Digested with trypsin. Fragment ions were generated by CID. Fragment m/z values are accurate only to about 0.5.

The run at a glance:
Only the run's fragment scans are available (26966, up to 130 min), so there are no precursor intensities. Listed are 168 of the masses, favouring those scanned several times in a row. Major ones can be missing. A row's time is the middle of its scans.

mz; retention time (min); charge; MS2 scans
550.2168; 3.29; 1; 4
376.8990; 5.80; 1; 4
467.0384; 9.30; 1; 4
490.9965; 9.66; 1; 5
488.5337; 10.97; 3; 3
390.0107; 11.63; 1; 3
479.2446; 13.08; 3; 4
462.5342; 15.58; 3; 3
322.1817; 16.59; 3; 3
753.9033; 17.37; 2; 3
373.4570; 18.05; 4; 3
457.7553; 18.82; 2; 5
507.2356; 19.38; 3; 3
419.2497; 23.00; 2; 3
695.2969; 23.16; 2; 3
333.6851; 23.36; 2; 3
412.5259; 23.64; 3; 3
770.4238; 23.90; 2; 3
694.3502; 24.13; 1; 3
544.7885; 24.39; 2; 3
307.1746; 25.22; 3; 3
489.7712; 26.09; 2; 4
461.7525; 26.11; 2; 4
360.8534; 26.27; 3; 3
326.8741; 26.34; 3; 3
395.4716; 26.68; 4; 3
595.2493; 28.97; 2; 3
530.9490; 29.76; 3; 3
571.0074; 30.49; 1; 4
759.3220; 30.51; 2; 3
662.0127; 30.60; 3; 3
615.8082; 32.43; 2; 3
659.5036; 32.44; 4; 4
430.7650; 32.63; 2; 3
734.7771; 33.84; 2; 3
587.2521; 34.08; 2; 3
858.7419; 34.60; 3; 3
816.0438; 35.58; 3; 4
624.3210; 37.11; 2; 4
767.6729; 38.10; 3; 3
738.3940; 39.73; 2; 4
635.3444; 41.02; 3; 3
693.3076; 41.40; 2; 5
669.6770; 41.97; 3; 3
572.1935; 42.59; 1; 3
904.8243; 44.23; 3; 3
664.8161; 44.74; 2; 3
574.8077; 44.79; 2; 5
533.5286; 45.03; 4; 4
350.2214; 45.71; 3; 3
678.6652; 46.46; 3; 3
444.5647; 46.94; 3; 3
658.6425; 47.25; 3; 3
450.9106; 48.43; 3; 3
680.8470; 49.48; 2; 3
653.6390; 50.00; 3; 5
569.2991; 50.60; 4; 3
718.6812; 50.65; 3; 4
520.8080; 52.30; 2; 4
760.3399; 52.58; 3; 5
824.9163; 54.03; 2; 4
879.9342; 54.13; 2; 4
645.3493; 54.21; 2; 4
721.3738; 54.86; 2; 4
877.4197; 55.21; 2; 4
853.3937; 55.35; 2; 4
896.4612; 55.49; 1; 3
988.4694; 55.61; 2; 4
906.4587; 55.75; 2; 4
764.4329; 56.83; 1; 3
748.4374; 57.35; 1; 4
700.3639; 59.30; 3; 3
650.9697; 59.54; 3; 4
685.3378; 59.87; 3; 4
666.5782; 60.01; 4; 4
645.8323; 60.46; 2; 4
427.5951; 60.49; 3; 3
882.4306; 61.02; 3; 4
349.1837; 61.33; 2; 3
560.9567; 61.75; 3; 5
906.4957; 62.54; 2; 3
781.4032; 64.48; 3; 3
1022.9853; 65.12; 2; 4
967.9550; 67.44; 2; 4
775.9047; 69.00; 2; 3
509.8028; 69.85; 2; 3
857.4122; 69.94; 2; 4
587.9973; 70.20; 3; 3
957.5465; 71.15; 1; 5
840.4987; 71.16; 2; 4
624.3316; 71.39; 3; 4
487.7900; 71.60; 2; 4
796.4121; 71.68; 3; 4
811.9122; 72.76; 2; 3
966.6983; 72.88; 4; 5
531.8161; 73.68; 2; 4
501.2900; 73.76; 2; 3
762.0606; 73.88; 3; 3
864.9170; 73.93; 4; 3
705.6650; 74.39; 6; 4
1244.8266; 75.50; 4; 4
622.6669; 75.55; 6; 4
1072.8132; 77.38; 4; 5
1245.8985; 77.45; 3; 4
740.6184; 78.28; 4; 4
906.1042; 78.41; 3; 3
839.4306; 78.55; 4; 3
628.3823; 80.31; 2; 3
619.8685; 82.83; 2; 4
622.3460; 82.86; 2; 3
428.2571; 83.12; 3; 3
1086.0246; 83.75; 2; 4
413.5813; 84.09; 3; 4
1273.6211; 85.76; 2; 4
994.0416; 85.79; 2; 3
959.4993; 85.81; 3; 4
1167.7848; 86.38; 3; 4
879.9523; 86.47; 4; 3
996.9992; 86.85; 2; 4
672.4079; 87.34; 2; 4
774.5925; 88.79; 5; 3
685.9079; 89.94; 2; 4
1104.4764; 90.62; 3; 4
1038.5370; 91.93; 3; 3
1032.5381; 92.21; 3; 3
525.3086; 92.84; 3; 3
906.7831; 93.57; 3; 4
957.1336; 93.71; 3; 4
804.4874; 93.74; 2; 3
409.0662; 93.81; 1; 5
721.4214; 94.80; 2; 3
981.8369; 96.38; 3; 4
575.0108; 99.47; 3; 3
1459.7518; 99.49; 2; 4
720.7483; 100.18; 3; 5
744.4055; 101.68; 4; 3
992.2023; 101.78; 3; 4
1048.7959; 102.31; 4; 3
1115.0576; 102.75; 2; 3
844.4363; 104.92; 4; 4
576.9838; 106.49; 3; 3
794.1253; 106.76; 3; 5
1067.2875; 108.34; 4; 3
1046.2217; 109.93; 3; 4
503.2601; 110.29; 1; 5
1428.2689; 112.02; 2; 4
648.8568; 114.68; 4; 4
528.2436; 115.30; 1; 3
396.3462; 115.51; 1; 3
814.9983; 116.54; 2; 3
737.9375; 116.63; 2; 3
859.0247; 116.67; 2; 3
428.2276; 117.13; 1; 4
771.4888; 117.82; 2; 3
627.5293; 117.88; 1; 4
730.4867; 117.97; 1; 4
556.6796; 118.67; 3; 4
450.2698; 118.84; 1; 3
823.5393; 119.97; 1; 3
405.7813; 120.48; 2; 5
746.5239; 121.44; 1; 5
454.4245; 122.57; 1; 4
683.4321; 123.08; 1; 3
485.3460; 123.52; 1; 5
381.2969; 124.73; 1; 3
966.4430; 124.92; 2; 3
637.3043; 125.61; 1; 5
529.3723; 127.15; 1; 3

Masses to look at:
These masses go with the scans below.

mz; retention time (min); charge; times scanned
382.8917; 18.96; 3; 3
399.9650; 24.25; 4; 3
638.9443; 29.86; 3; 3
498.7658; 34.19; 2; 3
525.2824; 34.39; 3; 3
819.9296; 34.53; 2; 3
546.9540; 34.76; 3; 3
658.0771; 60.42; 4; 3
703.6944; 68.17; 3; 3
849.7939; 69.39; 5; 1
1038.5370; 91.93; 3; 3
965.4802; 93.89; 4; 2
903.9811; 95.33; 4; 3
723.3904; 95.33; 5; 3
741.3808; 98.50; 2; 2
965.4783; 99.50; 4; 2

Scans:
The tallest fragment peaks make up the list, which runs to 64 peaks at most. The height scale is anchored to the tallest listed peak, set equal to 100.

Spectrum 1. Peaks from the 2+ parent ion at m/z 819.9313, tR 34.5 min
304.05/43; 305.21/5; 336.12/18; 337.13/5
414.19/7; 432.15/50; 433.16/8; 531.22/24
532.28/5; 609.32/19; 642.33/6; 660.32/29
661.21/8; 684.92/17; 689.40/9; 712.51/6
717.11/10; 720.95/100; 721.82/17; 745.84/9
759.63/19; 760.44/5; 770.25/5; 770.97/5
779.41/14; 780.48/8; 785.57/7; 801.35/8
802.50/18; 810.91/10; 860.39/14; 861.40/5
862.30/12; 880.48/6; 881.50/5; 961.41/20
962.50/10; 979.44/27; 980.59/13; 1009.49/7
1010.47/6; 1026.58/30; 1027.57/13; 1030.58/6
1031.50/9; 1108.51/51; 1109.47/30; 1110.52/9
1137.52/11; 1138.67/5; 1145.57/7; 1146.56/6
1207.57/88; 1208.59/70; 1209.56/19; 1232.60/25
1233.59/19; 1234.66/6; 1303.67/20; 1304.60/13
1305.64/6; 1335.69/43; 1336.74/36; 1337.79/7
Interpretation: VVHASDK(+42.01)TVEVKPGM [near certain]
Interpreted peaks:
304.05/43 [y3]; 305.21/5 [?]; 336.12/18 [b3]; 337.13/5 [?]
414.19/7 [y4-H2O]; 432.15/50 [y4]; 433.16/8 [y4 13C]; 531.22/24 [y5]
532.28/5 [y5 13C]; 609.32/19 [b6]; 642.33/6 [y6-H2O]; 660.32/29 [y6]
661.21/8 [y6 13C]; 684.92/17 [?]; 689.40/9 [?]; 712.51/6 [?]
717.11/10 [?]; 720.95/100 [y13++]; 721.82/17 [?]; 745.84/9 [?]
759.63/19 [?]; 760.44/5 [?]; 770.25/5 [y14++]; 770.97/5 [?]
779.41/14 [b7]; 780.48/8 [b7 13C]; 785.57/7 [?]; 801.35/8 [?]
802.50/18 [?]; 810.91/10 [precursor-H2O++]; 860.39/14 [y8]; 861.40/5 [y8 13C]
862.30/12 [b8-H2O]; 880.48/6 [b8]; 881.50/5 [?]; 961.41/20 [b9-H2O]
962.50/10 [b9-H2O 13C]; 979.44/27 [b9]; 980.59/13 [b9 13C]; 1009.49/7 [?]
1010.47/6 [?]; 1026.58/30 [?]; 1027.57/13 [?]; 1030.58/6 [y9]
1031.50/9 [?]; 1108.51/51 [b10]; 1109.47/30 [b10 13C]; 1110.52/9 [?]
1137.52/11 [?]; 1138.67/5 [?]; 1145.57/7 [y10]; 1146.56/6 [y10 13C]
1207.57/88 [b11]; 1208.59/70 [b11 13C]; 1209.56/19 [?]; 1232.60/25 [y11]
1233.59/19 [y11 13C]; 1234.66/6 [?]; 1303.67/20 [y12]; 1304.60/13 [y12 13C]
1305.64/6 [?]; 1335.69/43 [b12]; 1336.74/36 [b12 13C]; 1337.79/7 [?]

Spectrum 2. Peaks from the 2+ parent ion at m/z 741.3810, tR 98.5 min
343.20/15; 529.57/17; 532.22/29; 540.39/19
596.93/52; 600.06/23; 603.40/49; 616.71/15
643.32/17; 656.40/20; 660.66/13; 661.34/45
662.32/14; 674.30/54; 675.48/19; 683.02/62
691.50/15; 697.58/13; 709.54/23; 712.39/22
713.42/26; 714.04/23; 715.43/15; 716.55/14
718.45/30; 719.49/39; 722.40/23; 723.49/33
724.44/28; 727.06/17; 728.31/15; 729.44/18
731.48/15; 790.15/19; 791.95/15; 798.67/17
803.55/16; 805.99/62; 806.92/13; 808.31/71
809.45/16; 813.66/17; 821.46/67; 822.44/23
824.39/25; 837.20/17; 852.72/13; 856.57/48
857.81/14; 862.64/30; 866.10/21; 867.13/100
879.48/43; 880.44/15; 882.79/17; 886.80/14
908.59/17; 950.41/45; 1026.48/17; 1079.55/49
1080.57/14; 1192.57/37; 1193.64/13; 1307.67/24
Interpretation: TK(+42.01)ALFAFEEIDGV [near certain]
Interpreted peaks:
343.20/15 [b3]; 529.57/17 [?]; 532.22/29 [y5]; 540.39/19 [b9++]
596.93/52 [b10++]; 600.06/23 [?]; 603.40/49 [b5]; 616.71/15 [?]
643.32/17 [y6-H2O]; 656.40/20 [b6-H2O]; 660.66/13 [?]; 661.34/45 [y6]
662.32/14 [y6 13C]; 674.30/54 [b6]; 675.48/19 [b6 13C]; 683.02/62 [b12++]
691.50/15 [?]; 697.58/13 [?]; 709.54/23 [?]; 712.39/22 [?]
713.42/26 [?]; 714.04/23 [?]; 715.43/15 [?]; 716.55/14 [?]
718.45/30 [?]; 719.49/39 [?]; 722.40/23 [?]; 723.49/33 [?]
724.44/28 [?]; 727.06/17 [?]; 728.31/15 [?]; 729.44/18 [?]
731.48/15 [?]; 790.15/19 [?]; 791.95/15 [?]; 798.67/17 [?]
803.55/16 [b7-H2O]; 805.99/62 [?]; 806.92/13 [?]; 808.31/71 [y7]
809.45/16 [y7 13C]; 813.66/17 [?]; 821.46/67 [b7]; 822.44/23 [b7 13C]
824.39/25 [?]; 837.20/17 [?]; 852.72/13 [?]; 856.57/48 [?]
857.81/14 [?]; 862.64/30 [?]; 866.10/21 [?]; 867.13/100 [?]
879.48/43 [y8]; 880.44/15 [y8 13C]; 882.79/17 [?]; 886.80/14 [?]
908.59/17 [?]; 950.41/45 [b8]; 1026.48/17 [y9]; 1079.55/49 [b9]
1080.57/14 [b9 13C]; 1192.57/37 [b10]; 1193.64/13 [b10 13C]; 1307.67/24 [b11]

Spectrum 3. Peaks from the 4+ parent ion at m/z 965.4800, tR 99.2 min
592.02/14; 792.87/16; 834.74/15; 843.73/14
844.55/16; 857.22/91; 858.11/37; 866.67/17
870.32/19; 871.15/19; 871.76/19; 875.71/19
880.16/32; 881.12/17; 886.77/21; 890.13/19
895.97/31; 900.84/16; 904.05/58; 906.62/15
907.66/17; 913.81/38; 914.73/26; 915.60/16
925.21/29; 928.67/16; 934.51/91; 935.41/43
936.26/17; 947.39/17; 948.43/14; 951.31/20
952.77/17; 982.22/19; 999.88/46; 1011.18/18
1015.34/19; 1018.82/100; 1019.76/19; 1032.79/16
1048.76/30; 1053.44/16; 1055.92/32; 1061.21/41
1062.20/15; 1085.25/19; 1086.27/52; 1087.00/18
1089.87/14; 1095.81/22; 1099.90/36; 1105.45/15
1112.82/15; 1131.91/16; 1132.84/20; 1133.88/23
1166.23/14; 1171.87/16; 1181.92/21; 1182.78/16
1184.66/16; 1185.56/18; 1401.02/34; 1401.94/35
Interpretation: FLAETDQGPVPVEITAVEDDHVVVDGNHMLAGQNLK picked at isotope +1 [long shot]
Interpreted peaks:
592.02/14 [y11++]; 792.87/16 [?]; 834.74/15 [?]; 843.73/14 [?]
844.55/16 [?]; 857.22/91 [?]; 858.11/37 [?]; 866.67/17 [y16++]
870.32/19 [?]; 871.15/19 [?]; 871.76/19 [?]; 875.71/19 [?]
880.16/32 [?]; 881.12/17 [?]; 886.77/21 [?]; 890.13/19 [?]
895.97/31 [?]; 900.84/16 [?]; 904.05/58 [?]; 906.62/15 [?]
907.66/17 [?]; 913.81/38 [?]; 914.73/26 [?]; 915.60/16 [?]
925.21/29 [?]; 928.67/16 [?]; 934.51/91 [y26+++]; 935.41/43 [?]
936.26/17 [?]; 947.39/17 [?]; 948.43/14 [?]; 951.31/20 [?]
952.77/17 [?]; 982.22/19 [?]; 999.88/46 [y28+++]; 1011.18/18 [?]
1015.34/19 [?]; 1018.82/100 [y29+++]; 1019.76/19 [?]; 1032.79/16 [?]
1048.76/30 [?]; 1053.44/16 [?]; 1055.92/32 [?]; 1061.21/41 [y30+++]
1062.20/15 [?]; 1085.25/19 [?]; 1086.27/52 [?]; 1087.00/18 [?]
1089.87/14 [?]; 1095.81/22 [y20++]; 1099.90/36 [y31+++]; 1105.45/15 [?]
1112.82/15 [?]; 1131.91/16 [?]; 1132.84/20 [b21++]; 1133.88/23 [?]
1166.23/14 [?]; 1171.87/16 [?]; 1181.92/21 [y22++ or b22++]; 1182.78/16 [?]
1184.66/16 [?]; 1185.56/18 [?]; 1401.02/34 [y26++]; 1401.94/35 [?]

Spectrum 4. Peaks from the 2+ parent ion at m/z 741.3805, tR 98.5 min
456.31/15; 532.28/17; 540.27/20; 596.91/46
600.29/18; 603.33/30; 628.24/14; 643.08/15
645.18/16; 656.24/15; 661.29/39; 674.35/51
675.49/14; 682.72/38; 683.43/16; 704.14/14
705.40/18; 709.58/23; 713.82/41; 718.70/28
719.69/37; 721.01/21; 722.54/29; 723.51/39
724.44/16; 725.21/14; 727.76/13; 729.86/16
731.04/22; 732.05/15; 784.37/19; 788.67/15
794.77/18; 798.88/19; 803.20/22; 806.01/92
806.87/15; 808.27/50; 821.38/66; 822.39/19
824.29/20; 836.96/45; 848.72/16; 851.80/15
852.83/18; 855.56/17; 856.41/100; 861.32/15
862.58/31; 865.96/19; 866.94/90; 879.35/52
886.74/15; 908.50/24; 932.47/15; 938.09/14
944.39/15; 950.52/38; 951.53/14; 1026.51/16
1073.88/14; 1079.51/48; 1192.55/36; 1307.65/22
Same precursor as scan 2 and at about the same time. The peaks in common include scan 2's b10, b10++, b11, y5, y6, y7, y8 and y9.
Interpretation: TK(+42.01)ALFAFEEIDGV [near certain]
Interpreted peaks:
456.31/15 [b4]; 532.28/17 [y5]; 540.27/20 [?]; 596.91/46 [b10++]
600.29/18 [?]; 603.33/30 [b5]; 628.24/14 [?]; 643.08/15 [?]
645.18/16 [?]; 656.24/15 [?]; 661.29/39 [y6]; 674.35/51 [b6]
675.49/14 [b6 13C]; 682.72/38 [?]; 683.43/16 [?]; 704.14/14 [?]
705.40/18 [?]; 709.58/23 [?]; 713.82/41 [?]; 718.70/28 [?]
719.69/37 [?]; 721.01/21 [?]; 722.54/29 [?]; 723.51/39 [?]
724.44/16 [?]; 725.21/14 [?]; 727.76/13 [?]; 729.86/16 [?]
731.04/22 [?]; 732.05/15 [?]; 784.37/19 [?]; 788.67/15 [?]
794.77/18 [?]; 798.88/19 [?]; 803.20/22 [?]; 806.01/92 [?]
806.87/15 [?]; 808.27/50 [y7]; 821.38/66 [b7]; 822.39/19 [b7 13C]
824.29/20 [?]; 836.96/45 [?]; 848.72/16 [?]; 851.80/15 [?]
852.83/18 [?]; 855.56/17 [?]; 856.41/100 [?]; 861.32/15 [?]
862.58/31 [?]; 865.96/19 [?]; 866.94/90 [?]; 879.35/52 [y8]
886.74/15 [?]; 908.50/24 [?]; 932.47/15 [b8-H2O]; 938.09/14 [?]
944.39/15 [?]; 950.52/38 [b8]; 951.53/14 [b8 13C]; 1026.51/16 [y9]
1073.88/14 [?]; 1079.51/48 [b9]; 1192.55/36 [b10]; 1307.65/22 [b11]

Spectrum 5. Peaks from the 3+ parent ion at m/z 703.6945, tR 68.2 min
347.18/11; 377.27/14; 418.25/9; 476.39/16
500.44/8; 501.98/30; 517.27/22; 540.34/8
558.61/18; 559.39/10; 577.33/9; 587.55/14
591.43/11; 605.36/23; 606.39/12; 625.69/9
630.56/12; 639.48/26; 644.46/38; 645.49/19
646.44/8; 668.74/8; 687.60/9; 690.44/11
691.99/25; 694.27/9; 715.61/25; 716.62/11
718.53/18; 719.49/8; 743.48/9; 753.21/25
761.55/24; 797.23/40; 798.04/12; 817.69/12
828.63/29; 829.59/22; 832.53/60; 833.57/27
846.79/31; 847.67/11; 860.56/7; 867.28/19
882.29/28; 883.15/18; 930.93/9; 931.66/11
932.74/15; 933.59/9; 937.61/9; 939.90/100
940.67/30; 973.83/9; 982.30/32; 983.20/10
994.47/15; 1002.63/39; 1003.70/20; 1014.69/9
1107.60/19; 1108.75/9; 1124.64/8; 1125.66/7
Interpretation: C(+57.02)ADAVKEYGIK(+42.01)NLEVMVK [near certain]
Interpreted peaks:
347.18/11 [b3]; 377.27/14 [y3]; 418.25/9 [b4]; 476.39/16 [y4]
500.44/8 [?]; 501.98/30 [?]; 517.27/22 [b5]; 540.34/8 [?]
558.61/18 [y9++]; 559.39/10 [?]; 577.33/9 [?]; 587.55/14 [?]
591.43/11 [?]; 605.36/23 [y5]; 606.39/12 [?]; 625.69/9 [?]
630.56/12 [b11-H2O++]; 639.48/26 [b11++]; 644.46/38 [?]; 645.49/19 [?]
646.44/8 [?]; 668.74/8 [y11++]; 687.60/9 [?]; 690.44/11 [?]
691.99/25 [?]; 694.27/9 [?]; 715.61/25 [?]; 716.62/11 [?]
718.53/18 [y6]; 719.49/8 [y6 13C]; 743.48/9 [?]; 753.21/25 [b13++]
761.55/24 [?]; 797.23/40 [y13++]; 798.04/12 [?]; 817.69/12 [b14++]
828.63/29 [?]; 829.59/22 [?]; 832.53/60 [y7]; 833.57/27 [y7 13C]
846.79/31 [y14++]; 847.67/11 [?]; 860.56/7 [?]; 867.28/19 [b15++]
882.29/28 [y15++]; 883.15/18 [?]; 930.93/9 [?]; 931.66/11 [?]
932.74/15 [b16++]; 933.59/9 [?]; 937.61/9 [?]; 939.90/100 [y16++]
940.67/30 [?]; 973.83/9 [?]; 982.30/32 [b17++]; 983.20/10 [?]
994.47/15 [b9]; 1002.63/39 [y8]; 1003.70/20 [y8 13C]; 1014.69/9 [?]
1107.60/19 [b10]; 1108.75/9 [b10 13C]; 1124.64/8 [?]; 1125.66/7 [?]

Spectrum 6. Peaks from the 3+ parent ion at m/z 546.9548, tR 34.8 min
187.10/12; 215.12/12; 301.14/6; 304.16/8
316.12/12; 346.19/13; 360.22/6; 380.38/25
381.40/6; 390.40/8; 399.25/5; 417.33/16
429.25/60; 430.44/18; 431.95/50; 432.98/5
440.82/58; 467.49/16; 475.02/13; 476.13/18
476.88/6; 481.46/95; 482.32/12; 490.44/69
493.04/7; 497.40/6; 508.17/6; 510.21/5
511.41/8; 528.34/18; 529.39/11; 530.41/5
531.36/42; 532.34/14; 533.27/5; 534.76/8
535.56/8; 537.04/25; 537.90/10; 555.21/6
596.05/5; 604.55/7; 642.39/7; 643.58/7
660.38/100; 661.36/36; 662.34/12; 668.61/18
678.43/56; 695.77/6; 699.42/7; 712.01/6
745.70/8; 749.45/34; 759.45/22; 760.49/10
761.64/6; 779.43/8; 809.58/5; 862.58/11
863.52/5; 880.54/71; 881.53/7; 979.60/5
Same neutral mass as scan 1, at another charge and at about the same time. Recurring here: scan 1's b7, b8, b9, y3, y5 and y6.
Interpretation: VVHASDK(+42.01)TVEVKPGM [near certain]
Interpreted peaks:
187.10/12 [?]; 215.12/12 [?]; 301.14/6 [?]; 304.16/8 [y3]
316.12/12 [?]; 346.19/13 [?]; 360.22/6 [?]; 380.38/25 [y7++]
381.40/6 [?]; 390.40/8 [b7++]; 399.25/5 [?]; 417.33/16 [?]
429.25/60 [?]; 430.44/18 [?]; 431.95/50 [b8-H2O++]; 432.98/5 [?]
440.82/58 [b8++]; 467.49/16 [?]; 475.02/13 [?]; 476.13/18 [?]
476.88/6 [?]; 481.46/95 [?]; 482.32/12 [?]; 490.44/69 [b9++]
493.04/7 [?]; 497.40/6 [?]; 508.17/6 [?]; 510.21/5 [?]
511.41/8 [?]; 528.34/18 [?]; 529.39/11 [?]; 530.41/5 [?]
531.36/42 [y5]; 532.34/14 [y5 13C]; 533.27/5 [?]; 534.76/8 [?]
535.56/8 [?]; 537.04/25 [?]; 537.90/10 [?]; 555.21/6 [?]
596.05/5 [?]; 604.55/7 [b11++]; 642.39/7 [y6-H2O]; 643.58/7 [?]
660.38/100 [y6]; 661.36/36 [y6 13C]; 662.34/12 [?]; 668.61/18 [b12++]
678.43/56 [?]; 695.77/6 [?]; 699.42/7 [?]; 712.01/6 [y13-H2O++]
745.70/8 [b14++]; 749.45/34 [?]; 759.45/22 [y7]; 760.49/10 [y7 13C]
761.64/6 [?]; 779.43/8 [b7]; 809.58/5 [?]; 862.58/11 [?]
863.52/5 [?]; 880.54/71 [b8]; 881.53/7 [b8 13C]; 979.60/5 [b9]

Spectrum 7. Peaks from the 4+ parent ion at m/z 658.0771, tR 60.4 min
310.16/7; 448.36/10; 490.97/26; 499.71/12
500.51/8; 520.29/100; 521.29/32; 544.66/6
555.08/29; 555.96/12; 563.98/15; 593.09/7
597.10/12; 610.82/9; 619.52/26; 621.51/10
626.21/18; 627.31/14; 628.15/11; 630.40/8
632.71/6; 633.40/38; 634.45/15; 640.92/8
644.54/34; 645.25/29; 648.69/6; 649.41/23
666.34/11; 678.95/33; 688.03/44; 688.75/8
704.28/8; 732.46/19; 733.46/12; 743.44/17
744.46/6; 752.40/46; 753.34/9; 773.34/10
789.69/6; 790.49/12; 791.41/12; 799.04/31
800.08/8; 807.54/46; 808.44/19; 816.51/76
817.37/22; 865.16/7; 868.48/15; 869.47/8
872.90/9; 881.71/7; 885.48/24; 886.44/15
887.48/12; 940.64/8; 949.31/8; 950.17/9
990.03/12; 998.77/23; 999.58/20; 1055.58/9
Interpretation: not identified

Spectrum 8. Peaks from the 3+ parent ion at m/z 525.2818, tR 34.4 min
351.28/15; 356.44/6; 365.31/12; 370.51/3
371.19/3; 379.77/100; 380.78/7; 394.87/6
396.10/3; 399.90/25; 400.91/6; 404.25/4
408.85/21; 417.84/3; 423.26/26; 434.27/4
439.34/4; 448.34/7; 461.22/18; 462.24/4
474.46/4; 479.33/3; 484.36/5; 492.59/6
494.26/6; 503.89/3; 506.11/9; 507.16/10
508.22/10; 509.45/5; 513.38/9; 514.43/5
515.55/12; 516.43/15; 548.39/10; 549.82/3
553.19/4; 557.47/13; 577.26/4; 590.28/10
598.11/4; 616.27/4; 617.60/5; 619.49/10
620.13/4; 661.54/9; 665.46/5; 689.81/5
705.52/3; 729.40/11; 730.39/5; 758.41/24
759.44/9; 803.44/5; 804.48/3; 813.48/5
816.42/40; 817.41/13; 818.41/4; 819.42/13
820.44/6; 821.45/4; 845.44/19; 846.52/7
Interpretation: MRLNTLSPAEGSK(+42.01)K [very likely]
Interpreted peaks:
351.28/15 [?]; 356.44/6 [?]; 365.31/12 [b6++]; 370.51/3 [?]
371.19/3 [?]; 379.77/100 [y7++]; 380.78/7 [?]; 394.87/6 [?]
396.10/3 [?]; 399.90/25 [b7-H2O++]; 400.91/6 [?]; 404.25/4 [y3]
408.85/21 [b7++]; 417.84/3 [?]; 423.26/26 [y8++]; 434.27/4 [?]
439.34/4 [?]; 448.34/7 [?]; 461.22/18 [y4]; 462.24/4 [y4 13C]
474.46/4 [?]; 479.33/3 [?]; 484.36/5 [?]; 492.59/6 [?]
494.26/6 [?]; 503.89/3 [?]; 506.11/9 [?]; 507.16/10 [?]
508.22/10 [?]; 509.45/5 [?]; 513.38/9 [?]; 514.43/5 [?]
515.55/12 [?]; 516.43/15 [?]; 548.39/10 [b10-H2O++]; 549.82/3 [?]
553.19/4 [?]; 557.47/13 [b10++]; 577.26/4 [?]; 590.28/10 [y5]
598.11/4 [?]; 616.27/4 [b5]; 617.60/5 [?]; 619.49/10 [?]
620.13/4 [?]; 661.54/9 [?]; 665.46/5 [?]; 689.81/5 [?]
705.52/3 [?]; 729.40/11 [b6]; 730.39/5 [b6 13C]; 758.41/24 [y7]
759.44/9 [y7 13C]; 803.44/5 [?]; 804.48/3 [?]; 813.48/5 [?]
816.42/40 [b7]; 817.41/13 [b7 13C]; 818.41/4 [?]; 819.42/13 [?]
820.44/6 [?]; 821.45/4 [?]; 845.44/19 [y8]; 846.52/7 [y8 13C]

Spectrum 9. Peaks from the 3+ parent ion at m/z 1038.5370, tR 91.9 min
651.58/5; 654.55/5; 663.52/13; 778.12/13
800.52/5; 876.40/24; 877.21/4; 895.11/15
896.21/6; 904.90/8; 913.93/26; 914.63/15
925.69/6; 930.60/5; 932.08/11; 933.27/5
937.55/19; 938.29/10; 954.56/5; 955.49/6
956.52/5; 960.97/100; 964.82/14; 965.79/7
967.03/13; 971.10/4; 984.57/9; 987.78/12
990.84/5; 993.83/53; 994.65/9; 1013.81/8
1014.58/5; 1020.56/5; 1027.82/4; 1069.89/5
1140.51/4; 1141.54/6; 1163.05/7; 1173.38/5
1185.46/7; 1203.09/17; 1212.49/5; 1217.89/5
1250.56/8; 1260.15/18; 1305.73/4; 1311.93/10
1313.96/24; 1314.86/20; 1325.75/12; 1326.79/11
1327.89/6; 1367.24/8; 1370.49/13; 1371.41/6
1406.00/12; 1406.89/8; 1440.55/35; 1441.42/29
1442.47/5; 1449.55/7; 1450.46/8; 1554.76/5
Interpretation: ERIGGITLDADLAPGEYRPLTEEEIASVV [very likely]
Interpreted peaks:
651.58/5 [?]; 654.55/5 [?]; 663.52/13 [b13++]; 778.12/13 [?]
800.52/5 [?]; 876.40/24 [b24+++]; 877.21/4 [?]; 895.11/15 [y16++]
896.21/6 [?]; 904.90/8 [?]; 913.93/26 [b25+++]; 914.63/15 [?]
925.69/6 [?]; 930.60/5 [y17++]; 932.08/11 [?]; 933.27/5 [?]
937.55/19 [b9-H2O or b26+++]; 938.29/10 [?]; 954.56/5 [?]; 955.49/6 [b9]
956.52/5 [?]; 960.97/100 [?]; 964.82/14 [b18++]; 965.79/7 [?]
967.03/13 [?]; 971.10/4 [?]; 984.57/9 [?]; 987.78/12 [?]
990.84/5 [?]; 993.83/53 [?]; 994.65/9 [?]; 1013.81/8 [?]
1014.58/5 [?]; 1020.56/5 [?]; 1027.82/4 [?]; 1069.89/5 [?]
1140.51/4 [?]; 1141.54/6 [b11]; 1163.05/7 [?]; 1173.38/5 [?]
1185.46/7 [?]; 1203.09/17 [?]; 1212.49/5 [?]; 1217.89/5 [?]
1250.56/8 [?]; 1260.15/18 [?]; 1305.73/4 [?]; 1311.93/10 [?]
1313.96/24 [b24++]; 1314.86/20 [?]; 1325.75/12 [b13]; 1326.79/11 [b13 13C]
1327.89/6 [?]; 1367.24/8 [?]; 1370.49/13 [b25++]; 1371.41/6 [?]
1406.00/12 [b26++ or y27-H2O++]; 1406.89/8 [?]; 1440.55/35 [b27-H2O++]; 1441.42/29 [?]
1442.47/5 [?]; 1449.55/7 [?]; 1450.46/8 [?]; 1554.76/5 [?]

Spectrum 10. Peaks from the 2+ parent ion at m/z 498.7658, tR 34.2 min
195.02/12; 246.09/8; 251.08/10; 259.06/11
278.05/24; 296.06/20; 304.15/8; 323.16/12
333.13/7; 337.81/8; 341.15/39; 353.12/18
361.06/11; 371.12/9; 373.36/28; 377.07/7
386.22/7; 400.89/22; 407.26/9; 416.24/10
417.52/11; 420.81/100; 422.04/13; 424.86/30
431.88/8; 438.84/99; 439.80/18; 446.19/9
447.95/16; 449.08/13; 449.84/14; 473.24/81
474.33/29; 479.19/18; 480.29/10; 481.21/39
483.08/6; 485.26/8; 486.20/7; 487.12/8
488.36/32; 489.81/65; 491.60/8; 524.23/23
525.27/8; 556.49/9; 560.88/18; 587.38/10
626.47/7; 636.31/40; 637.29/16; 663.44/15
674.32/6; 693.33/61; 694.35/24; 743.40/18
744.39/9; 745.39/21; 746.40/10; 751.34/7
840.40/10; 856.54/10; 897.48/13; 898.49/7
Interpretation: VGFGYGK(+42.01)AR [near certain]
Interpreted peaks:
195.02/12 [?]; 246.09/8 [y2]; 251.08/10 [?]; 259.06/11 [?]
278.05/24 [?]; 296.06/20 [?]; 304.15/8 [b3]; 323.16/12 [?]
333.13/7 [a4]; 337.81/8 [?]; 341.15/39 [?]; 353.12/18 [?]
361.06/11 [b4]; 371.12/9 [?]; 373.36/28 [?]; 377.07/7 [?]
386.22/7 [?]; 400.89/22 [?]; 407.26/9 [?]; 416.24/10 [y3]
417.52/11 [?]; 420.81/100 [y7++]; 422.04/13 [?]; 424.86/30 [?]
431.88/8 [?]; 438.84/99 [?]; 439.80/18 [?]; 446.19/9 [?]
447.95/16 [?]; 449.08/13 [?]; 449.84/14 [?]; 473.24/81 [y4]
474.33/29 [y4 13C]; 479.19/18 [?]; 480.29/10 [?]; 481.21/39 [?]
483.08/6 [?]; 485.26/8 [?]; 486.20/7 [?]; 487.12/8 [?]
488.36/32 [?]; 489.81/65 [precursor-H2O++]; 491.60/8 [?]; 524.23/23 [b5]
525.27/8 [b5 13C]; 556.49/9 [?]; 560.88/18 [?]; 587.38/10 [?]
626.47/7 [?]; 636.31/40 [y5]; 637.29/16 [y5 13C]; 663.44/15 [?]
674.32/6 [?]; 693.33/61 [y6]; 694.35/24 [y6 13C]; 743.40/18 [?]
744.39/9 [?]; 745.39/21 [?]; 746.40/10 [?]; 751.34/7 [b7]
840.40/10 [y7]; 856.54/10 [?]; 897.48/13 [y8]; 898.49/7 [y8 13C]

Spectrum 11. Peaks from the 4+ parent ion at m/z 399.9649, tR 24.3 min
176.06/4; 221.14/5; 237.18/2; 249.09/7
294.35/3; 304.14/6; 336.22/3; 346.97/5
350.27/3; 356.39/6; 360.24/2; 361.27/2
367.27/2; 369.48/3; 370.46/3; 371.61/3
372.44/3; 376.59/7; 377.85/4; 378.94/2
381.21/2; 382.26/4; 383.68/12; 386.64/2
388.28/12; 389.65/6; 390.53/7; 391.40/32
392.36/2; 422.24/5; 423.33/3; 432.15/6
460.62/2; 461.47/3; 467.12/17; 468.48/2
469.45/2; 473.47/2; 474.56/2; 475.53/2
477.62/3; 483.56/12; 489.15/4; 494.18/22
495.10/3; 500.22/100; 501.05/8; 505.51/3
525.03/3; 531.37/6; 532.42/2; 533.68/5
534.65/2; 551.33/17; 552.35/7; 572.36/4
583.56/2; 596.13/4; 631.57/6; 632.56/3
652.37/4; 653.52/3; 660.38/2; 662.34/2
Relative to scan 1, the neutral mass is about 42.02 Da lighter. Recurring here: that scan's b3, y3, y4 and y6.
Interpretation: VVHASDKTVEVKPGM [near certain]
Interpreted peaks:
176.06/4 [?]; 221.14/5 [?]; 237.18/2 [?]; 249.09/7 [?]
294.35/3 [?]; 304.14/6 [y3]; 336.22/3 [b3]; 346.97/5 [?]
350.27/3 [?]; 356.39/6 [?]; 360.24/2 [?]; 361.27/2 [?]
367.27/2 [?]; 369.48/3 [?]; 370.46/3 [?]; 371.61/3 [?]
372.44/3 [?]; 376.59/7 [?]; 377.85/4 [?]; 378.94/2 [?]
381.21/2 [?]; 382.26/4 [?]; 383.68/12 [?]; 386.64/2 [?]
388.28/12 [?]; 389.65/6 [?]; 390.53/7 [?]; 391.40/32 [?]
392.36/2 [?]; 422.24/5 [?]; 423.33/3 [?]; 432.15/6 [y4]
460.62/2 [?]; 461.47/3 [?]; 467.12/17 [y13+++]; 468.48/2 [?]
469.45/2 [?]; 473.47/2 [?]; 474.56/2 [?]; 475.53/2 [?]
477.62/3 [?]; 483.56/12 [b14+++]; 489.15/4 [?]; 494.18/22 [b5]
495.10/3 [b5 13C]; 500.22/100 [y14+++]; 501.05/8 [?]; 505.51/3 [?]
525.03/3 [?]; 531.37/6 [?]; 532.42/2 [?]; 533.68/5 [?]
534.65/2 [?]; 551.33/17 [?]; 552.35/7 [?]; 572.36/4 [?]
583.56/2 [?]; 596.13/4 [?]; 631.57/6 [?]; 632.56/3 [?]
652.37/4 [?]; 653.52/3 [?]; 660.38/2 [y6]; 662.34/2 [?]

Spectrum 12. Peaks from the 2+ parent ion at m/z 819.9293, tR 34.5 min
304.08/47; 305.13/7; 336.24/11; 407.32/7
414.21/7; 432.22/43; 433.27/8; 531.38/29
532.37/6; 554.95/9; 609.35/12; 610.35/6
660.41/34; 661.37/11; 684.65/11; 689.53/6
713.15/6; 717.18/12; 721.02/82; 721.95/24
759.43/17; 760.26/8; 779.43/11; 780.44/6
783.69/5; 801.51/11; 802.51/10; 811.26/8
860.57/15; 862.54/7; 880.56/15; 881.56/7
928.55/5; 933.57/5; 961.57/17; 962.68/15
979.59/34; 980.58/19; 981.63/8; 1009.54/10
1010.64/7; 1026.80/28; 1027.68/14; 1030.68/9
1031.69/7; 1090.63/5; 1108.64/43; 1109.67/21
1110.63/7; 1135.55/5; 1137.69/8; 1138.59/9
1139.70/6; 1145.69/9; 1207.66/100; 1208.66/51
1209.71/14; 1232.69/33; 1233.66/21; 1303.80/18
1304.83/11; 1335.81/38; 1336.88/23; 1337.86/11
The same neutral mass as scan 6, in a different charge state and at about the same time. The peaks in common include that scan's b7, b8, b9, y3, y5, y6 and y7.
Interpretation: VVHASDK(+42.01)TVEVKPGM [near certain]
Interpreted peaks:
304.08/47 [y3]; 305.13/7 [?]; 336.24/11 [b3]; 407.32/7 [b4]
414.21/7 [y4-H2O]; 432.22/43 [y4]; 433.27/8 [y4 13C]; 531.38/29 [y5]
532.37/6 [y5 13C]; 554.95/9 [b10++]; 609.35/12 [b6]; 610.35/6 [b6 13C]
660.41/34 [y6]; 661.37/11 [y6 13C]; 684.65/11 [?]; 689.53/6 [?]
713.15/6 [?]; 717.18/12 [b13++]; 721.02/82 [y13++]; 721.95/24 [?]
759.43/17 [y7]; 760.26/8 [y7 13C]; 779.43/11 [b7]; 780.44/6 [b7 13C]
783.69/5 [?]; 801.51/11 [?]; 802.51/10 [?]; 811.26/8 [precursor-H2O++]
860.57/15 [y8]; 862.54/7 [b8-H2O]; 880.56/15 [b8]; 881.56/7 [b8 13C]
928.55/5 [?]; 933.57/5 [?]; 961.57/17 [b9-H2O]; 962.68/15 [?]
979.59/34 [b9]; 980.58/19 [b9 13C]; 981.63/8 [?]; 1009.54/10 [?]
1010.64/7 [?]; 1026.80/28 [?]; 1027.68/14 [?]; 1030.68/9 [y9]
1031.69/7 [y9 13C]; 1090.63/5 [b10-H2O]; 1108.64/43 [b10]; 1109.67/21 [b10 13C]
1110.63/7 [?]; 1135.55/5 [?]; 1137.69/8 [?]; 1138.59/9 [?]
1139.70/6 [?]; 1145.69/9 [y10]; 1207.66/100 [b11]; 1208.66/51 [b11 13C]
1209.71/14 [?]; 1232.69/33 [y11]; 1233.66/21 [y11 13C]; 1303.80/18 [y12]
1304.83/11 [y12 13C]; 1335.81/38 [b12]; 1336.88/23 [b12 13C]; 1337.86/11 [?]

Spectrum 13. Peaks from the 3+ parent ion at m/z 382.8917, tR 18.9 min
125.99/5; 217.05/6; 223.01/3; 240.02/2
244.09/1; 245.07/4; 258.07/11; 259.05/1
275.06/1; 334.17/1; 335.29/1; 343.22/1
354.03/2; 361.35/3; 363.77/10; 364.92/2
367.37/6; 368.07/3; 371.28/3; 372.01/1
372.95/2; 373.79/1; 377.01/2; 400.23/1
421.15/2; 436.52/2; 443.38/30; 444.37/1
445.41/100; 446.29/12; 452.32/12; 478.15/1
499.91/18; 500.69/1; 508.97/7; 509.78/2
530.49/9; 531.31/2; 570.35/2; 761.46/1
Interpretation: SK(+42.01)YGVK(+42.01)RPK [very likely]
Interpreted peaks:
125.99/5 [?]; 217.05/6 [?]; 223.01/3 [?]; 240.02/2 [?]
244.09/1 [?]; 245.07/4 [?]; 258.07/11 [b2]; 259.05/1 [?]
275.06/1 [?]; 334.17/1 [?]; 335.29/1 [?]; 343.22/1 [?]
354.03/2 [?]; 361.35/3 [?]; 363.77/10 [y6++]; 364.92/2 [?]
367.37/6 [?]; 368.07/3 [?]; 371.28/3 [?]; 372.01/1 [?]
372.95/2 [?]; 373.79/1 [?]; 377.01/2 [?]; 400.23/1 [?]
421.15/2 [?]; 436.52/2 [?]; 443.38/30 [b7-H2O++]; 444.37/1 [?]
445.41/100 [y7++]; 446.29/12 [?]; 452.32/12 [b7++]; 478.15/1 [?]
499.91/18 [?]; 500.69/1 [?]; 508.97/7 [?]; 509.78/2 [?]
530.49/9 [y8++]; 531.31/2 [?]; 570.35/2 [?]; 761.46/1 [?]

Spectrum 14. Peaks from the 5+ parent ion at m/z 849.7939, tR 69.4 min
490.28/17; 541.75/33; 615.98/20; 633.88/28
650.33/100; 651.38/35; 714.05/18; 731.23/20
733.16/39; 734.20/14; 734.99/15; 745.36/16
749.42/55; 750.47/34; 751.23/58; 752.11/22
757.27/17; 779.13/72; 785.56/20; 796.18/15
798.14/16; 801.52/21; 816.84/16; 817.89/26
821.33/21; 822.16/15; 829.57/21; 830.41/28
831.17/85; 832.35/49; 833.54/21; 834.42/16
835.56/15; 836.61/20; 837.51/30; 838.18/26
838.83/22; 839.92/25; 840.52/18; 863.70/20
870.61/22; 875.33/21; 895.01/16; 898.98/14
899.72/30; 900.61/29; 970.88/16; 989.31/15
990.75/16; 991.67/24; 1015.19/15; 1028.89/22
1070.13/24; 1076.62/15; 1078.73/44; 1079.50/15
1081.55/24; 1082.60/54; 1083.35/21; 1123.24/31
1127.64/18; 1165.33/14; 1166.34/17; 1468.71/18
Interpretation: EGRPFSGVTAC(+57.02)LDFC(+57.02)AHPHRDIHNM(+15.99)NNGSTVVC(+57.02)TLTR picked at isotope +2 [toss-up]
Interpreted peaks:
490.28/17 [y4]; 541.75/33 [?]; 615.98/20 [?]; 633.88/28 [?]
650.33/100 [y5]; 651.38/35 [y5 13C]; 714.05/18 [?]; 731.23/20 [b7]
733.16/39 [?]; 734.20/14 [?]; 734.99/15 [y13++]; 745.36/16 [?]
749.42/55 [y6]; 750.47/34 [y6 13C]; 751.23/58 [?]; 752.11/22 [?]
757.27/17 [?]; 779.13/72 [?]; 785.56/20 [?]; 796.18/15 [?]
798.14/16 [?]; 801.52/21 [?]; 816.84/16 [?]; 817.89/26 [?]
821.33/21 [?]; 822.16/15 [?]; 829.57/21 [?]; 830.41/28 [b8]
831.17/85 [?]; 832.35/49 [?]; 833.54/21 [?]; 834.42/16 [?]
835.56/15 [?]; 836.61/20 [?]; 837.51/30 [?]; 838.18/26 [?]
838.83/22 [?]; 839.92/25 [?]; 840.52/18 [?]; 863.70/20 [?]
870.61/22 [?]; 875.33/21 [?]; 895.01/16 [?]; 898.98/14 [?]
899.72/30 [?]; 900.61/29 [?]; 970.88/16 [?]; 989.31/15 [?]
990.75/16 [?]; 991.67/24 [?]; 1015.19/15 [?]; 1028.89/22 [?]
1070.13/24 [?]; 1076.62/15 [y10-NH3]; 1078.73/44 [?]; 1079.50/15 [?]
1081.55/24 [?]; 1082.60/54 [?]; 1083.35/21 [?]; 1123.24/31 [?]
1127.64/18 [?]; 1165.33/14 [?]; 1166.34/17 [?]; 1468.71/18 [y13]

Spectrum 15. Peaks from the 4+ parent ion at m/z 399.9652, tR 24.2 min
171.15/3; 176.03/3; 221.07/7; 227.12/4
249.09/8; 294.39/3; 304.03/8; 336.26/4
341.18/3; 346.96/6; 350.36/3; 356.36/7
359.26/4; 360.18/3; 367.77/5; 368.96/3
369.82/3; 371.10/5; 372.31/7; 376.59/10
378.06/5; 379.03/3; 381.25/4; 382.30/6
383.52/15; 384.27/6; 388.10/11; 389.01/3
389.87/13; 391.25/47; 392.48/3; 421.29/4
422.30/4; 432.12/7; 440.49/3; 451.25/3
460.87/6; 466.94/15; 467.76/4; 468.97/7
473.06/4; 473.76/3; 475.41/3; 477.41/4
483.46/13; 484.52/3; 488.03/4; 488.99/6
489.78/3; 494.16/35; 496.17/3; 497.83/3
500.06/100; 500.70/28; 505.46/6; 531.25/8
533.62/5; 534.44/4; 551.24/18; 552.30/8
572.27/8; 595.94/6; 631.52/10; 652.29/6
The same precursor as scan 11 and at about the same time. Shared peaks include scan 11's b3, b5, b14+++, y3, y4, y13+++ and y14+++.
Interpretation: VVHASDKTVEVKPGM [near certain]
Interpreted peaks:
171.15/3 [?]; 176.03/3 [?]; 221.07/7 [?]; 227.12/4 [?]
249.09/8 [?]; 294.39/3 [?]; 304.03/8 [y3]; 336.26/4 [b3]
341.18/3 [?]; 346.96/6 [?]; 350.36/3 [?]; 356.36/7 [?]
359.26/4 [?]; 360.18/3 [?]; 367.77/5 [?]; 368.96/3 [?]
369.82/3 [?]; 371.10/5 [?]; 372.31/7 [?]; 376.59/10 [?]
378.06/5 [?]; 379.03/3 [?]; 381.25/4 [?]; 382.30/6 [?]
383.52/15 [?]; 384.27/6 [?]; 388.10/11 [?]; 389.01/3 [?]
389.87/13 [?]; 391.25/47 [?]; 392.48/3 [?]; 421.29/4 [?]
422.30/4 [?]; 432.12/7 [y4]; 440.49/3 [?]; 451.25/3 [?]
460.87/6 [?]; 466.94/15 [y13+++]; 467.76/4 [?]; 468.97/7 [?]
473.06/4 [?]; 473.76/3 [?]; 475.41/3 [?]; 477.41/4 [?]
483.46/13 [b14+++]; 484.52/3 [?]; 488.03/4 [?]; 488.99/6 [?]
489.78/3 [?]; 494.16/35 [b5]; 496.17/3 [?]; 497.83/3 [?]
500.06/100 [y14+++]; 500.70/28 [?]; 505.46/6 [?]; 531.25/8 [y5]
533.62/5 [?]; 534.44/4 [?]; 551.24/18 [?]; 552.30/8 [?]
572.27/8 [?]; 595.94/6 [?]; 631.52/10 [y12++]; 652.29/6 [?]

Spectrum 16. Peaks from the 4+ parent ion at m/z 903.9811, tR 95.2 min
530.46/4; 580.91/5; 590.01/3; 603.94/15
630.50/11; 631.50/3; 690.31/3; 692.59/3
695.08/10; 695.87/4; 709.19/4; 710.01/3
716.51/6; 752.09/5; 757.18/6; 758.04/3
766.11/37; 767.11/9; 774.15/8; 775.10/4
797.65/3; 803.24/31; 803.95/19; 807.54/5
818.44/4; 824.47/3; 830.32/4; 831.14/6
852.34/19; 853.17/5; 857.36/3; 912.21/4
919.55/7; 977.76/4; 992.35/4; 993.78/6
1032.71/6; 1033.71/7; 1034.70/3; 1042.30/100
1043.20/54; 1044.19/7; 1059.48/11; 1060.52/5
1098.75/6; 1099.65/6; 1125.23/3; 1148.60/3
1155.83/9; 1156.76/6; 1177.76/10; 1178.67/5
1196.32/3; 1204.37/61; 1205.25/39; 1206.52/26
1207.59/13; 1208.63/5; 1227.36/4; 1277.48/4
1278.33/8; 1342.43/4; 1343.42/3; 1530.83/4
Interpretation: NKKFELGLEFPNLPYYIDGDVKLTQSMAIIR [near certain]
Interpreted peaks:
530.46/4 [?]; 580.91/5 [?]; 590.01/3 [?]; 603.94/15 [b10++]
630.50/11 [y11++]; 631.50/3 [?]; 690.31/3 [y6]; 692.59/3 [?]
695.08/10 [y18+++]; 695.87/4 [?]; 709.19/4 [?]; 710.01/3 [?]
716.51/6 [?]; 752.09/5 [?]; 757.18/6 [?]; 758.04/3 [?]
766.11/37 [b13++]; 767.11/9 [?]; 774.15/8 [?]; 775.10/4 [?]
797.65/3 [?]; 803.24/31 [y21+++]; 803.95/19 [?]; 807.54/5 [?]
818.44/4 [y7]; 824.47/3 [?]; 830.32/4 [y15++]; 831.14/6 [?]
852.34/19 [y22+++]; 853.17/5 [?]; 857.36/3 [?]; 912.21/4 [?]
919.55/7 [y8]; 977.76/4 [?]; 992.35/4 [?]; 993.78/6 [?]
1032.71/6 [?]; 1033.71/7 [?]; 1034.70/3 [?]; 1042.30/100 [y18++]
1043.20/54 [?]; 1044.19/7 [?]; 1059.48/11 [b9]; 1060.52/5 [b9 13C]
1098.75/6 [y19++]; 1099.65/6 [?]; 1125.23/3 [?]; 1148.60/3 [?]
1155.83/9 [y20++]; 1156.76/6 [?]; 1177.76/10 [b20++]; 1178.67/5 [?]
1196.32/3 [?]; 1204.37/61 [y21++]; 1205.25/39 [?]; 1206.52/26 [b10]
1207.59/13 [b10 13C]; 1208.63/5 [?]; 1227.36/4 [?]; 1277.48/4 [?]
1278.33/8 [?]; 1342.43/4 [?]; 1343.42/3 [?]; 1530.83/4 [b13]

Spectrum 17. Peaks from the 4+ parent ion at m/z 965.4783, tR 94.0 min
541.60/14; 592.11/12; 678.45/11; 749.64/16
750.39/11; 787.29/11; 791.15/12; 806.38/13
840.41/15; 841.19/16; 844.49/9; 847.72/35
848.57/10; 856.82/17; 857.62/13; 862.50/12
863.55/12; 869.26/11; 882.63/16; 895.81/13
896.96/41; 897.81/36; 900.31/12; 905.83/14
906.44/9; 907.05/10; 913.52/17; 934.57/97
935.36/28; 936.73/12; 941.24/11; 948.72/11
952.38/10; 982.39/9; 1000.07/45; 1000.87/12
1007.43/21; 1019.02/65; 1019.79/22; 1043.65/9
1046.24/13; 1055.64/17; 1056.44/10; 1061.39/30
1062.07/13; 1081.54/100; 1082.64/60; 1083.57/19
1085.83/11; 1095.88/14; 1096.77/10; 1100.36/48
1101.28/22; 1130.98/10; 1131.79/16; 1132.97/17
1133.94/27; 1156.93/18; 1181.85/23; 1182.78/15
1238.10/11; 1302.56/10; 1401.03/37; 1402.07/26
Interpretation: FLAETDQGPVPVEITAVEDDHVVVDGNHMLAGQNLK picked at isotope +1 [likely]
Interpreted peaks:
541.60/14 [?]; 592.11/12 [?]; 678.45/11 [?]; 749.64/16 [?]
750.39/11 [?]; 787.29/11 [b7-H2O]; 791.15/12 [?]; 806.38/13 [?]
840.41/15 [?]; 841.19/16 [?]; 844.49/9 [?]; 847.72/35 [?]
848.57/10 [?]; 856.82/17 [?]; 857.62/13 [?]; 862.50/12 [b8]
863.55/12 [?]; 869.26/11 [?]; 882.63/16 [?]; 895.81/13 [?]
896.96/41 [?]; 897.81/36 [?]; 900.31/12 [?]; 905.83/14 [?]
906.44/9 [?]; 907.05/10 [?]; 913.52/17 [?]; 934.57/97 [y26+++]
935.36/28 [?]; 936.73/12 [?]; 941.24/11 [?]; 948.72/11 [?]
952.38/10 [?]; 982.39/9 [?]; 1000.07/45 [?]; 1000.87/12 [?]
1007.43/21 [?]; 1019.02/65 [y29+++]; 1019.79/22 [?]; 1043.65/9 [?]
1046.24/13 [y19++]; 1055.64/17 [?]; 1056.44/10 [?]; 1061.39/30 [y30+++]
1062.07/13 [?]; 1081.54/100 [?]; 1082.64/60 [?]; 1083.57/19 [?]
1085.83/11 [?]; 1095.88/14 [y20++]; 1096.77/10 [?]; 1100.36/48 [?]
1101.28/22 [?]; 1130.98/10 [y21++]; 1131.79/16 [?]; 1132.97/17 [?]
1133.94/27 [?]; 1156.93/18 [?]; 1181.85/23 [?]; 1182.78/15 [?]
1238.10/11 [y23++ or b35+++]; 1302.56/10 [y24++]; 1401.03/37 [y26++]; 1402.07/26 [?]

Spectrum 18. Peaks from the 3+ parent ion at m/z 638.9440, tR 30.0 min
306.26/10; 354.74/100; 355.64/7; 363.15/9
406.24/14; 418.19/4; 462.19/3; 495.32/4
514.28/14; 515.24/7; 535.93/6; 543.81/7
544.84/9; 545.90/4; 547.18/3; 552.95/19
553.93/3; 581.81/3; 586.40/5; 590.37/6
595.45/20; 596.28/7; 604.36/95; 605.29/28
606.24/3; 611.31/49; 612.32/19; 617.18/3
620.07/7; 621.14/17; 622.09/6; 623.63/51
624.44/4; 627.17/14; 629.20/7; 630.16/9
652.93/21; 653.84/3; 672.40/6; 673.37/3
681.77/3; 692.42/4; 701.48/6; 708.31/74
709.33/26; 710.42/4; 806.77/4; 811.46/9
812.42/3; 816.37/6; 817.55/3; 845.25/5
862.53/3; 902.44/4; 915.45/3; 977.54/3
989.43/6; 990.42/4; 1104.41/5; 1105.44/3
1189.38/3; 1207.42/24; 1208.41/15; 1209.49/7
Interpretation: MHVQEYGSDC(+57.02)PPPNQR [very likely]
Interpreted peaks:
306.26/10 [y5++]; 354.74/100 [y6++]; 355.64/7 [?]; 363.15/9 [?]
406.24/14 [?]; 418.19/4 [?]; 462.19/3 [?]; 495.32/4 [?]
514.28/14 [y4]; 515.24/7 [?]; 535.93/6 [y9++]; 543.81/7 [?]
544.84/9 [?]; 545.90/4 [?]; 547.18/3 [?]; 552.95/19 [?]
553.93/3 [?]; 581.81/3 [?]; 586.40/5 [?]; 590.37/6 [?]
595.45/20 [b10-H2O++ or y15+++]; 596.28/7 [?]; 604.36/95 [b10++]; 605.29/28 [?]
606.24/3 [?]; 611.31/49 [y5]; 612.32/19 [y5 13C]; 617.18/3 [?]
620.07/7 [?]; 621.14/17 [?]; 622.09/6 [?]; 623.63/51 [?]
624.44/4 [?]; 627.17/14 [?]; 629.20/7 [?]; 630.16/9 [?]
652.93/21 [b11++]; 653.84/3 [?]; 672.40/6 [?]; 673.37/3 [?]
681.77/3 [?]; 692.42/4 [?]; 701.48/6 [?]; 708.31/74 [y6]
709.33/26 [y6 13C]; 710.42/4 [?]; 806.77/4 [b14++]; 811.46/9 [?]
812.42/3 [?]; 816.37/6 [?]; 817.55/3 [?]; 845.25/5 [b7]
862.53/3 [?]; 902.44/4 [?]; 915.45/3 [?]; 977.54/3 [?]
989.43/6 [?]; 990.42/4 [?]; 1104.41/5 [?]; 1105.44/3 [?]
1189.38/3 [b10-H2O]; 1207.42/24 [b10]; 1208.41/15 [b10 13C]; 1209.49/7 [?]

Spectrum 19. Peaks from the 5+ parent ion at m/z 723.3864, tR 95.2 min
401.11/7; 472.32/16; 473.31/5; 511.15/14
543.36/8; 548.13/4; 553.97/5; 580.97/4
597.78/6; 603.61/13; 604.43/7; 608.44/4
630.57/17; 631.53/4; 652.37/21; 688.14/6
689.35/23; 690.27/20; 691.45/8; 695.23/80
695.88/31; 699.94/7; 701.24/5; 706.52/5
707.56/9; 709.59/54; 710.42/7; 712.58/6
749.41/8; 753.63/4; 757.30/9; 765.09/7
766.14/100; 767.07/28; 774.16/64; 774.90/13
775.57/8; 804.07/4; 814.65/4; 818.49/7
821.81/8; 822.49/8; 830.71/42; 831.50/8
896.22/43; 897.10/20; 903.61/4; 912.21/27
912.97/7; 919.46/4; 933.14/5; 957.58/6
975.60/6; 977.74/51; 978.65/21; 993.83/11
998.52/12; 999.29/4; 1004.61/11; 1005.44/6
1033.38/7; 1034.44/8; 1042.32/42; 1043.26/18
The same neutral mass as scan 16, at another charge and at about the same time. The peaks in common include that scan's b13++, y7, y8, y11++, y15++, y18++ and y18+++.
Interpretation: NKKFELGLEFPNLPYYIDGDVKLTQSMAIIR [near certain]
Interpreted peaks:
401.11/7 [?]; 472.32/16 [y4]; 473.31/5 [y4 13C]; 511.15/14 [?]
543.36/8 [?]; 548.13/4 [?]; 553.97/5 [?]; 580.97/4 [?]
597.78/6 [?]; 603.61/13 [y5 or b10++]; 604.43/7 [?]; 608.44/4 [?]
630.57/17 [y11++]; 631.53/4 [?]; 652.37/21 [b11++ or b16+++]; 688.14/6 [?]
689.35/23 [?]; 690.27/20 [?]; 691.45/8 [?]; 695.23/80 [y18+++]
695.88/31 [?]; 699.94/7 [?]; 701.24/5 [?]; 706.52/5 [?]
707.56/9 [?]; 709.59/54 [b12++]; 710.42/7 [?]; 712.58/6 [?]
749.41/8 [?]; 753.63/4 [?]; 757.30/9 [?]; 765.09/7 [?]
766.14/100 [b13++]; 767.07/28 [?]; 774.16/64 [y14++]; 774.90/13 [?]
775.57/8 [?]; 804.07/4 [?]; 814.65/4 [?]; 818.49/7 [y7]
821.81/8 [?]; 822.49/8 [?]; 830.71/42 [y15++]; 831.50/8 [?]
896.22/43 [b15++]; 897.10/20 [?]; 903.61/4 [?]; 912.21/27 [y16++]
912.97/7 [?]; 919.46/4 [y8]; 933.14/5 [?]; 957.58/6 [?]
975.60/6 [?]; 977.74/51 [b16++]; 978.65/21 [?]; 993.83/11 [y17++]
998.52/12 [?]; 999.29/4 [?]; 1004.61/11 [?]; 1005.44/6 [?]
1033.38/7 [?]; 1034.44/8 [b17++]; 1042.32/42 [y18++]; 1043.26/18 [?]

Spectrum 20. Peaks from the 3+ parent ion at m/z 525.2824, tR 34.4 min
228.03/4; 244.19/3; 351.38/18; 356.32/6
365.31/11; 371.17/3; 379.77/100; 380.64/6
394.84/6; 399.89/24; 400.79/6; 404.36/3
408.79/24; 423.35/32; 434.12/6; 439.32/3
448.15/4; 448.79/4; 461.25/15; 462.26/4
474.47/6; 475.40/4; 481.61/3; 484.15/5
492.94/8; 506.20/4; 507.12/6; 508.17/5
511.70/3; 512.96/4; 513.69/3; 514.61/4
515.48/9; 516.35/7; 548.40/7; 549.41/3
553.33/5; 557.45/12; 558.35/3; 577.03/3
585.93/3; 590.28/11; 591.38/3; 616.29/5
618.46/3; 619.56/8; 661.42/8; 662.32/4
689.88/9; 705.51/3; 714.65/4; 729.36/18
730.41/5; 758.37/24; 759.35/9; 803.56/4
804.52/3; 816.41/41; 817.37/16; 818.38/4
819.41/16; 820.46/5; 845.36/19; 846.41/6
Same precursor as scan 8 and at about the same time. The peaks in common include that scan's b7++, b10++, y4, y5, y7, y7++, y8 and y8++.
Interpretation: MRLNTLSPAEGSK(+42.01)K [very likely]
Interpreted peaks:
228.03/4 [?]; 244.19/3 [?]; 351.38/18 [?]; 356.32/6 [?]
365.31/11 [b6++]; 371.17/3 [?]; 379.77/100 [y7++]; 380.64/6 [?]
394.84/6 [?]; 399.89/24 [b7-H2O++]; 400.79/6 [?]; 404.36/3 [?]
408.79/24 [b7++]; 423.35/32 [y8++]; 434.12/6 [?]; 439.32/3 [?]
448.15/4 [?]; 448.79/4 [?]; 461.25/15 [y4]; 462.26/4 [y4 13C]
474.47/6 [?]; 475.40/4 [?]; 481.61/3 [?]; 484.15/5 [?]
492.94/8 [b9++]; 506.20/4 [?]; 507.12/6 [?]; 508.17/5 [?]
511.70/3 [?]; 512.96/4 [?]; 513.69/3 [?]; 514.61/4 [?]
515.48/9 [?]; 516.35/7 [?]; 548.40/7 [?]; 549.41/3 [?]
553.33/5 [?]; 557.45/12 [b10++]; 558.35/3 [?]; 577.03/3 [?]
585.93/3 [?]; 590.28/11 [y5]; 591.38/3 [y5 13C]; 616.29/5 [b5]
618.46/3 [?]; 619.56/8 [?]; 661.42/8 [y6]; 662.32/4 [y6 13C]
689.88/9 [?]; 705.51/3 [?]; 714.65/4 [?]; 729.36/18 [b6]
730.41/5 [b6 13C]; 758.37/24 [y7]; 759.35/9 [y7 13C]; 803.56/4 [?]
804.52/3 [?]; 816.41/41 [b7]; 817.37/16 [b7 13C]; 818.38/4 [?]
819.41/16 [?]; 820.46/5 [?]; 845.36/19 [y8]; 846.41/6 [y8 13C]

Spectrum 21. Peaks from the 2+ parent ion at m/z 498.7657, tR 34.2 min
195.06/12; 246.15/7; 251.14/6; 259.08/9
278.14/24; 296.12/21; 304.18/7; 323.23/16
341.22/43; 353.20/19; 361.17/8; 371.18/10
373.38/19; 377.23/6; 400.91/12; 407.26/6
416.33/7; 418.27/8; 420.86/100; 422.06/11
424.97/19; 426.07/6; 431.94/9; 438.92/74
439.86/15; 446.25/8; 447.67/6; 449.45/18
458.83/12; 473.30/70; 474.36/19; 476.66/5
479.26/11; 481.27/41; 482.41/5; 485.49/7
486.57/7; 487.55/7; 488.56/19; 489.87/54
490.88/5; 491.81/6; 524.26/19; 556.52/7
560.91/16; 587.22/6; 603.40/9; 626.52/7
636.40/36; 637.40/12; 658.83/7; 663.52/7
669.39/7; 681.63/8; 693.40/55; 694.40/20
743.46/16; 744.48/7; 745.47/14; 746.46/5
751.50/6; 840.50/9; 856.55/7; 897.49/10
Same precursor as scan 10 and at about the same time. Shared peaks include that scan's y2, y3, y4, y5, y6, y7, y7++ and y8.
Interpretation: VGFGYGK(+42.01)AR [near certain]
Interpreted peaks:
195.06/12 [?]; 246.15/7 [y2]; 251.14/6 [?]; 259.08/9 [?]
278.14/24 [?]; 296.12/21 [?]; 304.18/7 [b3]; 323.23/16 [?]
341.22/43 [?]; 353.20/19 [?]; 361.17/8 [b4]; 371.18/10 [?]
373.38/19 [?]; 377.23/6 [?]; 400.91/12 [?]; 407.26/6 [?]
416.33/7 [y3]; 418.27/8 [?]; 420.86/100 [y7++]; 422.06/11 [?]
424.97/19 [?]; 426.07/6 [?]; 431.94/9 [?]; 438.92/74 [?]
439.86/15 [?]; 446.25/8 [?]; 447.67/6 [?]; 449.45/18 [y8++]
458.83/12 [?]; 473.30/70 [y4]; 474.36/19 [y4 13C]; 476.66/5 [?]
479.26/11 [?]; 481.27/41 [?]; 482.41/5 [?]; 485.49/7 [?]
486.57/7 [?]; 487.55/7 [?]; 488.56/19 [?]; 489.87/54 [precursor-H2O++]
490.88/5 [?]; 491.81/6 [?]; 524.26/19 [b5]; 556.52/7 [?]
560.91/16 [?]; 587.22/6 [?]; 603.40/9 [?]; 626.52/7 [?]
636.40/36 [y5]; 637.40/12 [y5 13C]; 658.83/7 [?]; 663.52/7 [?]
669.39/7 [?]; 681.63/8 [?]; 693.40/55 [y6]; 694.40/20 [y6 13C]
743.46/16 [?]; 744.48/7 [?]; 745.47/14 [?]; 746.46/5 [?]
751.50/6 [b7]; 840.50/9 [y7]; 856.55/7 [?]; 897.49/10 [y8]

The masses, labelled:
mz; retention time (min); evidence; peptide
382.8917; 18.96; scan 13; SK(+42.01)YGVK(+42.01)RPK
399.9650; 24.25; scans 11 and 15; VVHASDKTVEVKPGM
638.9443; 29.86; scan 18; MHVQEYGSDC(+57.02)PPPNQR
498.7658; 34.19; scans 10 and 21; VGFGYGK(+42.01)AR
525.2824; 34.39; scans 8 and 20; MRLNTLSPAEGSK(+42.01)K
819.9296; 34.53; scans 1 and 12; VVHASDK(+42.01)TVEVKPGM
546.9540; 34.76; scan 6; VVHASDK(+42.01)TVEVKPGM
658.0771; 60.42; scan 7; unassigned
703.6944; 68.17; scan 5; C(+57.02)ADAVKEYGIK(+42.01)NLEVMVK
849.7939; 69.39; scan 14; EGRPFSGVTAC(+57.02)LDFC(+57.02)AHPHRDIHNM(+15.99)NNGSTVVC(+57.02)TLTR picked at isotope +2 (uncertain)
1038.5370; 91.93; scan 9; ERIGGITLDADLAPGEYRPLTEEEIASVV
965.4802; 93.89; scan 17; FLAETDQGPVPVEITAVEDDHVVVDGNHMLAGQNLK picked at isotope +1 (uncertain)
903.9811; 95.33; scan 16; NKKFELGLEFPNLPYYIDGDVKLTQSMAIIR
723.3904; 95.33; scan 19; NKKFELGLEFPNLPYYIDGDVKLTQSMAIIR
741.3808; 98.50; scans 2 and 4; TK(+42.01)ALFAFEEIDGV
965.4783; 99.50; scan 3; FLAETDQGPVPVEITAVEDDHVVVDGNHMLAGQNLK picked at isotope +1 (only a guess)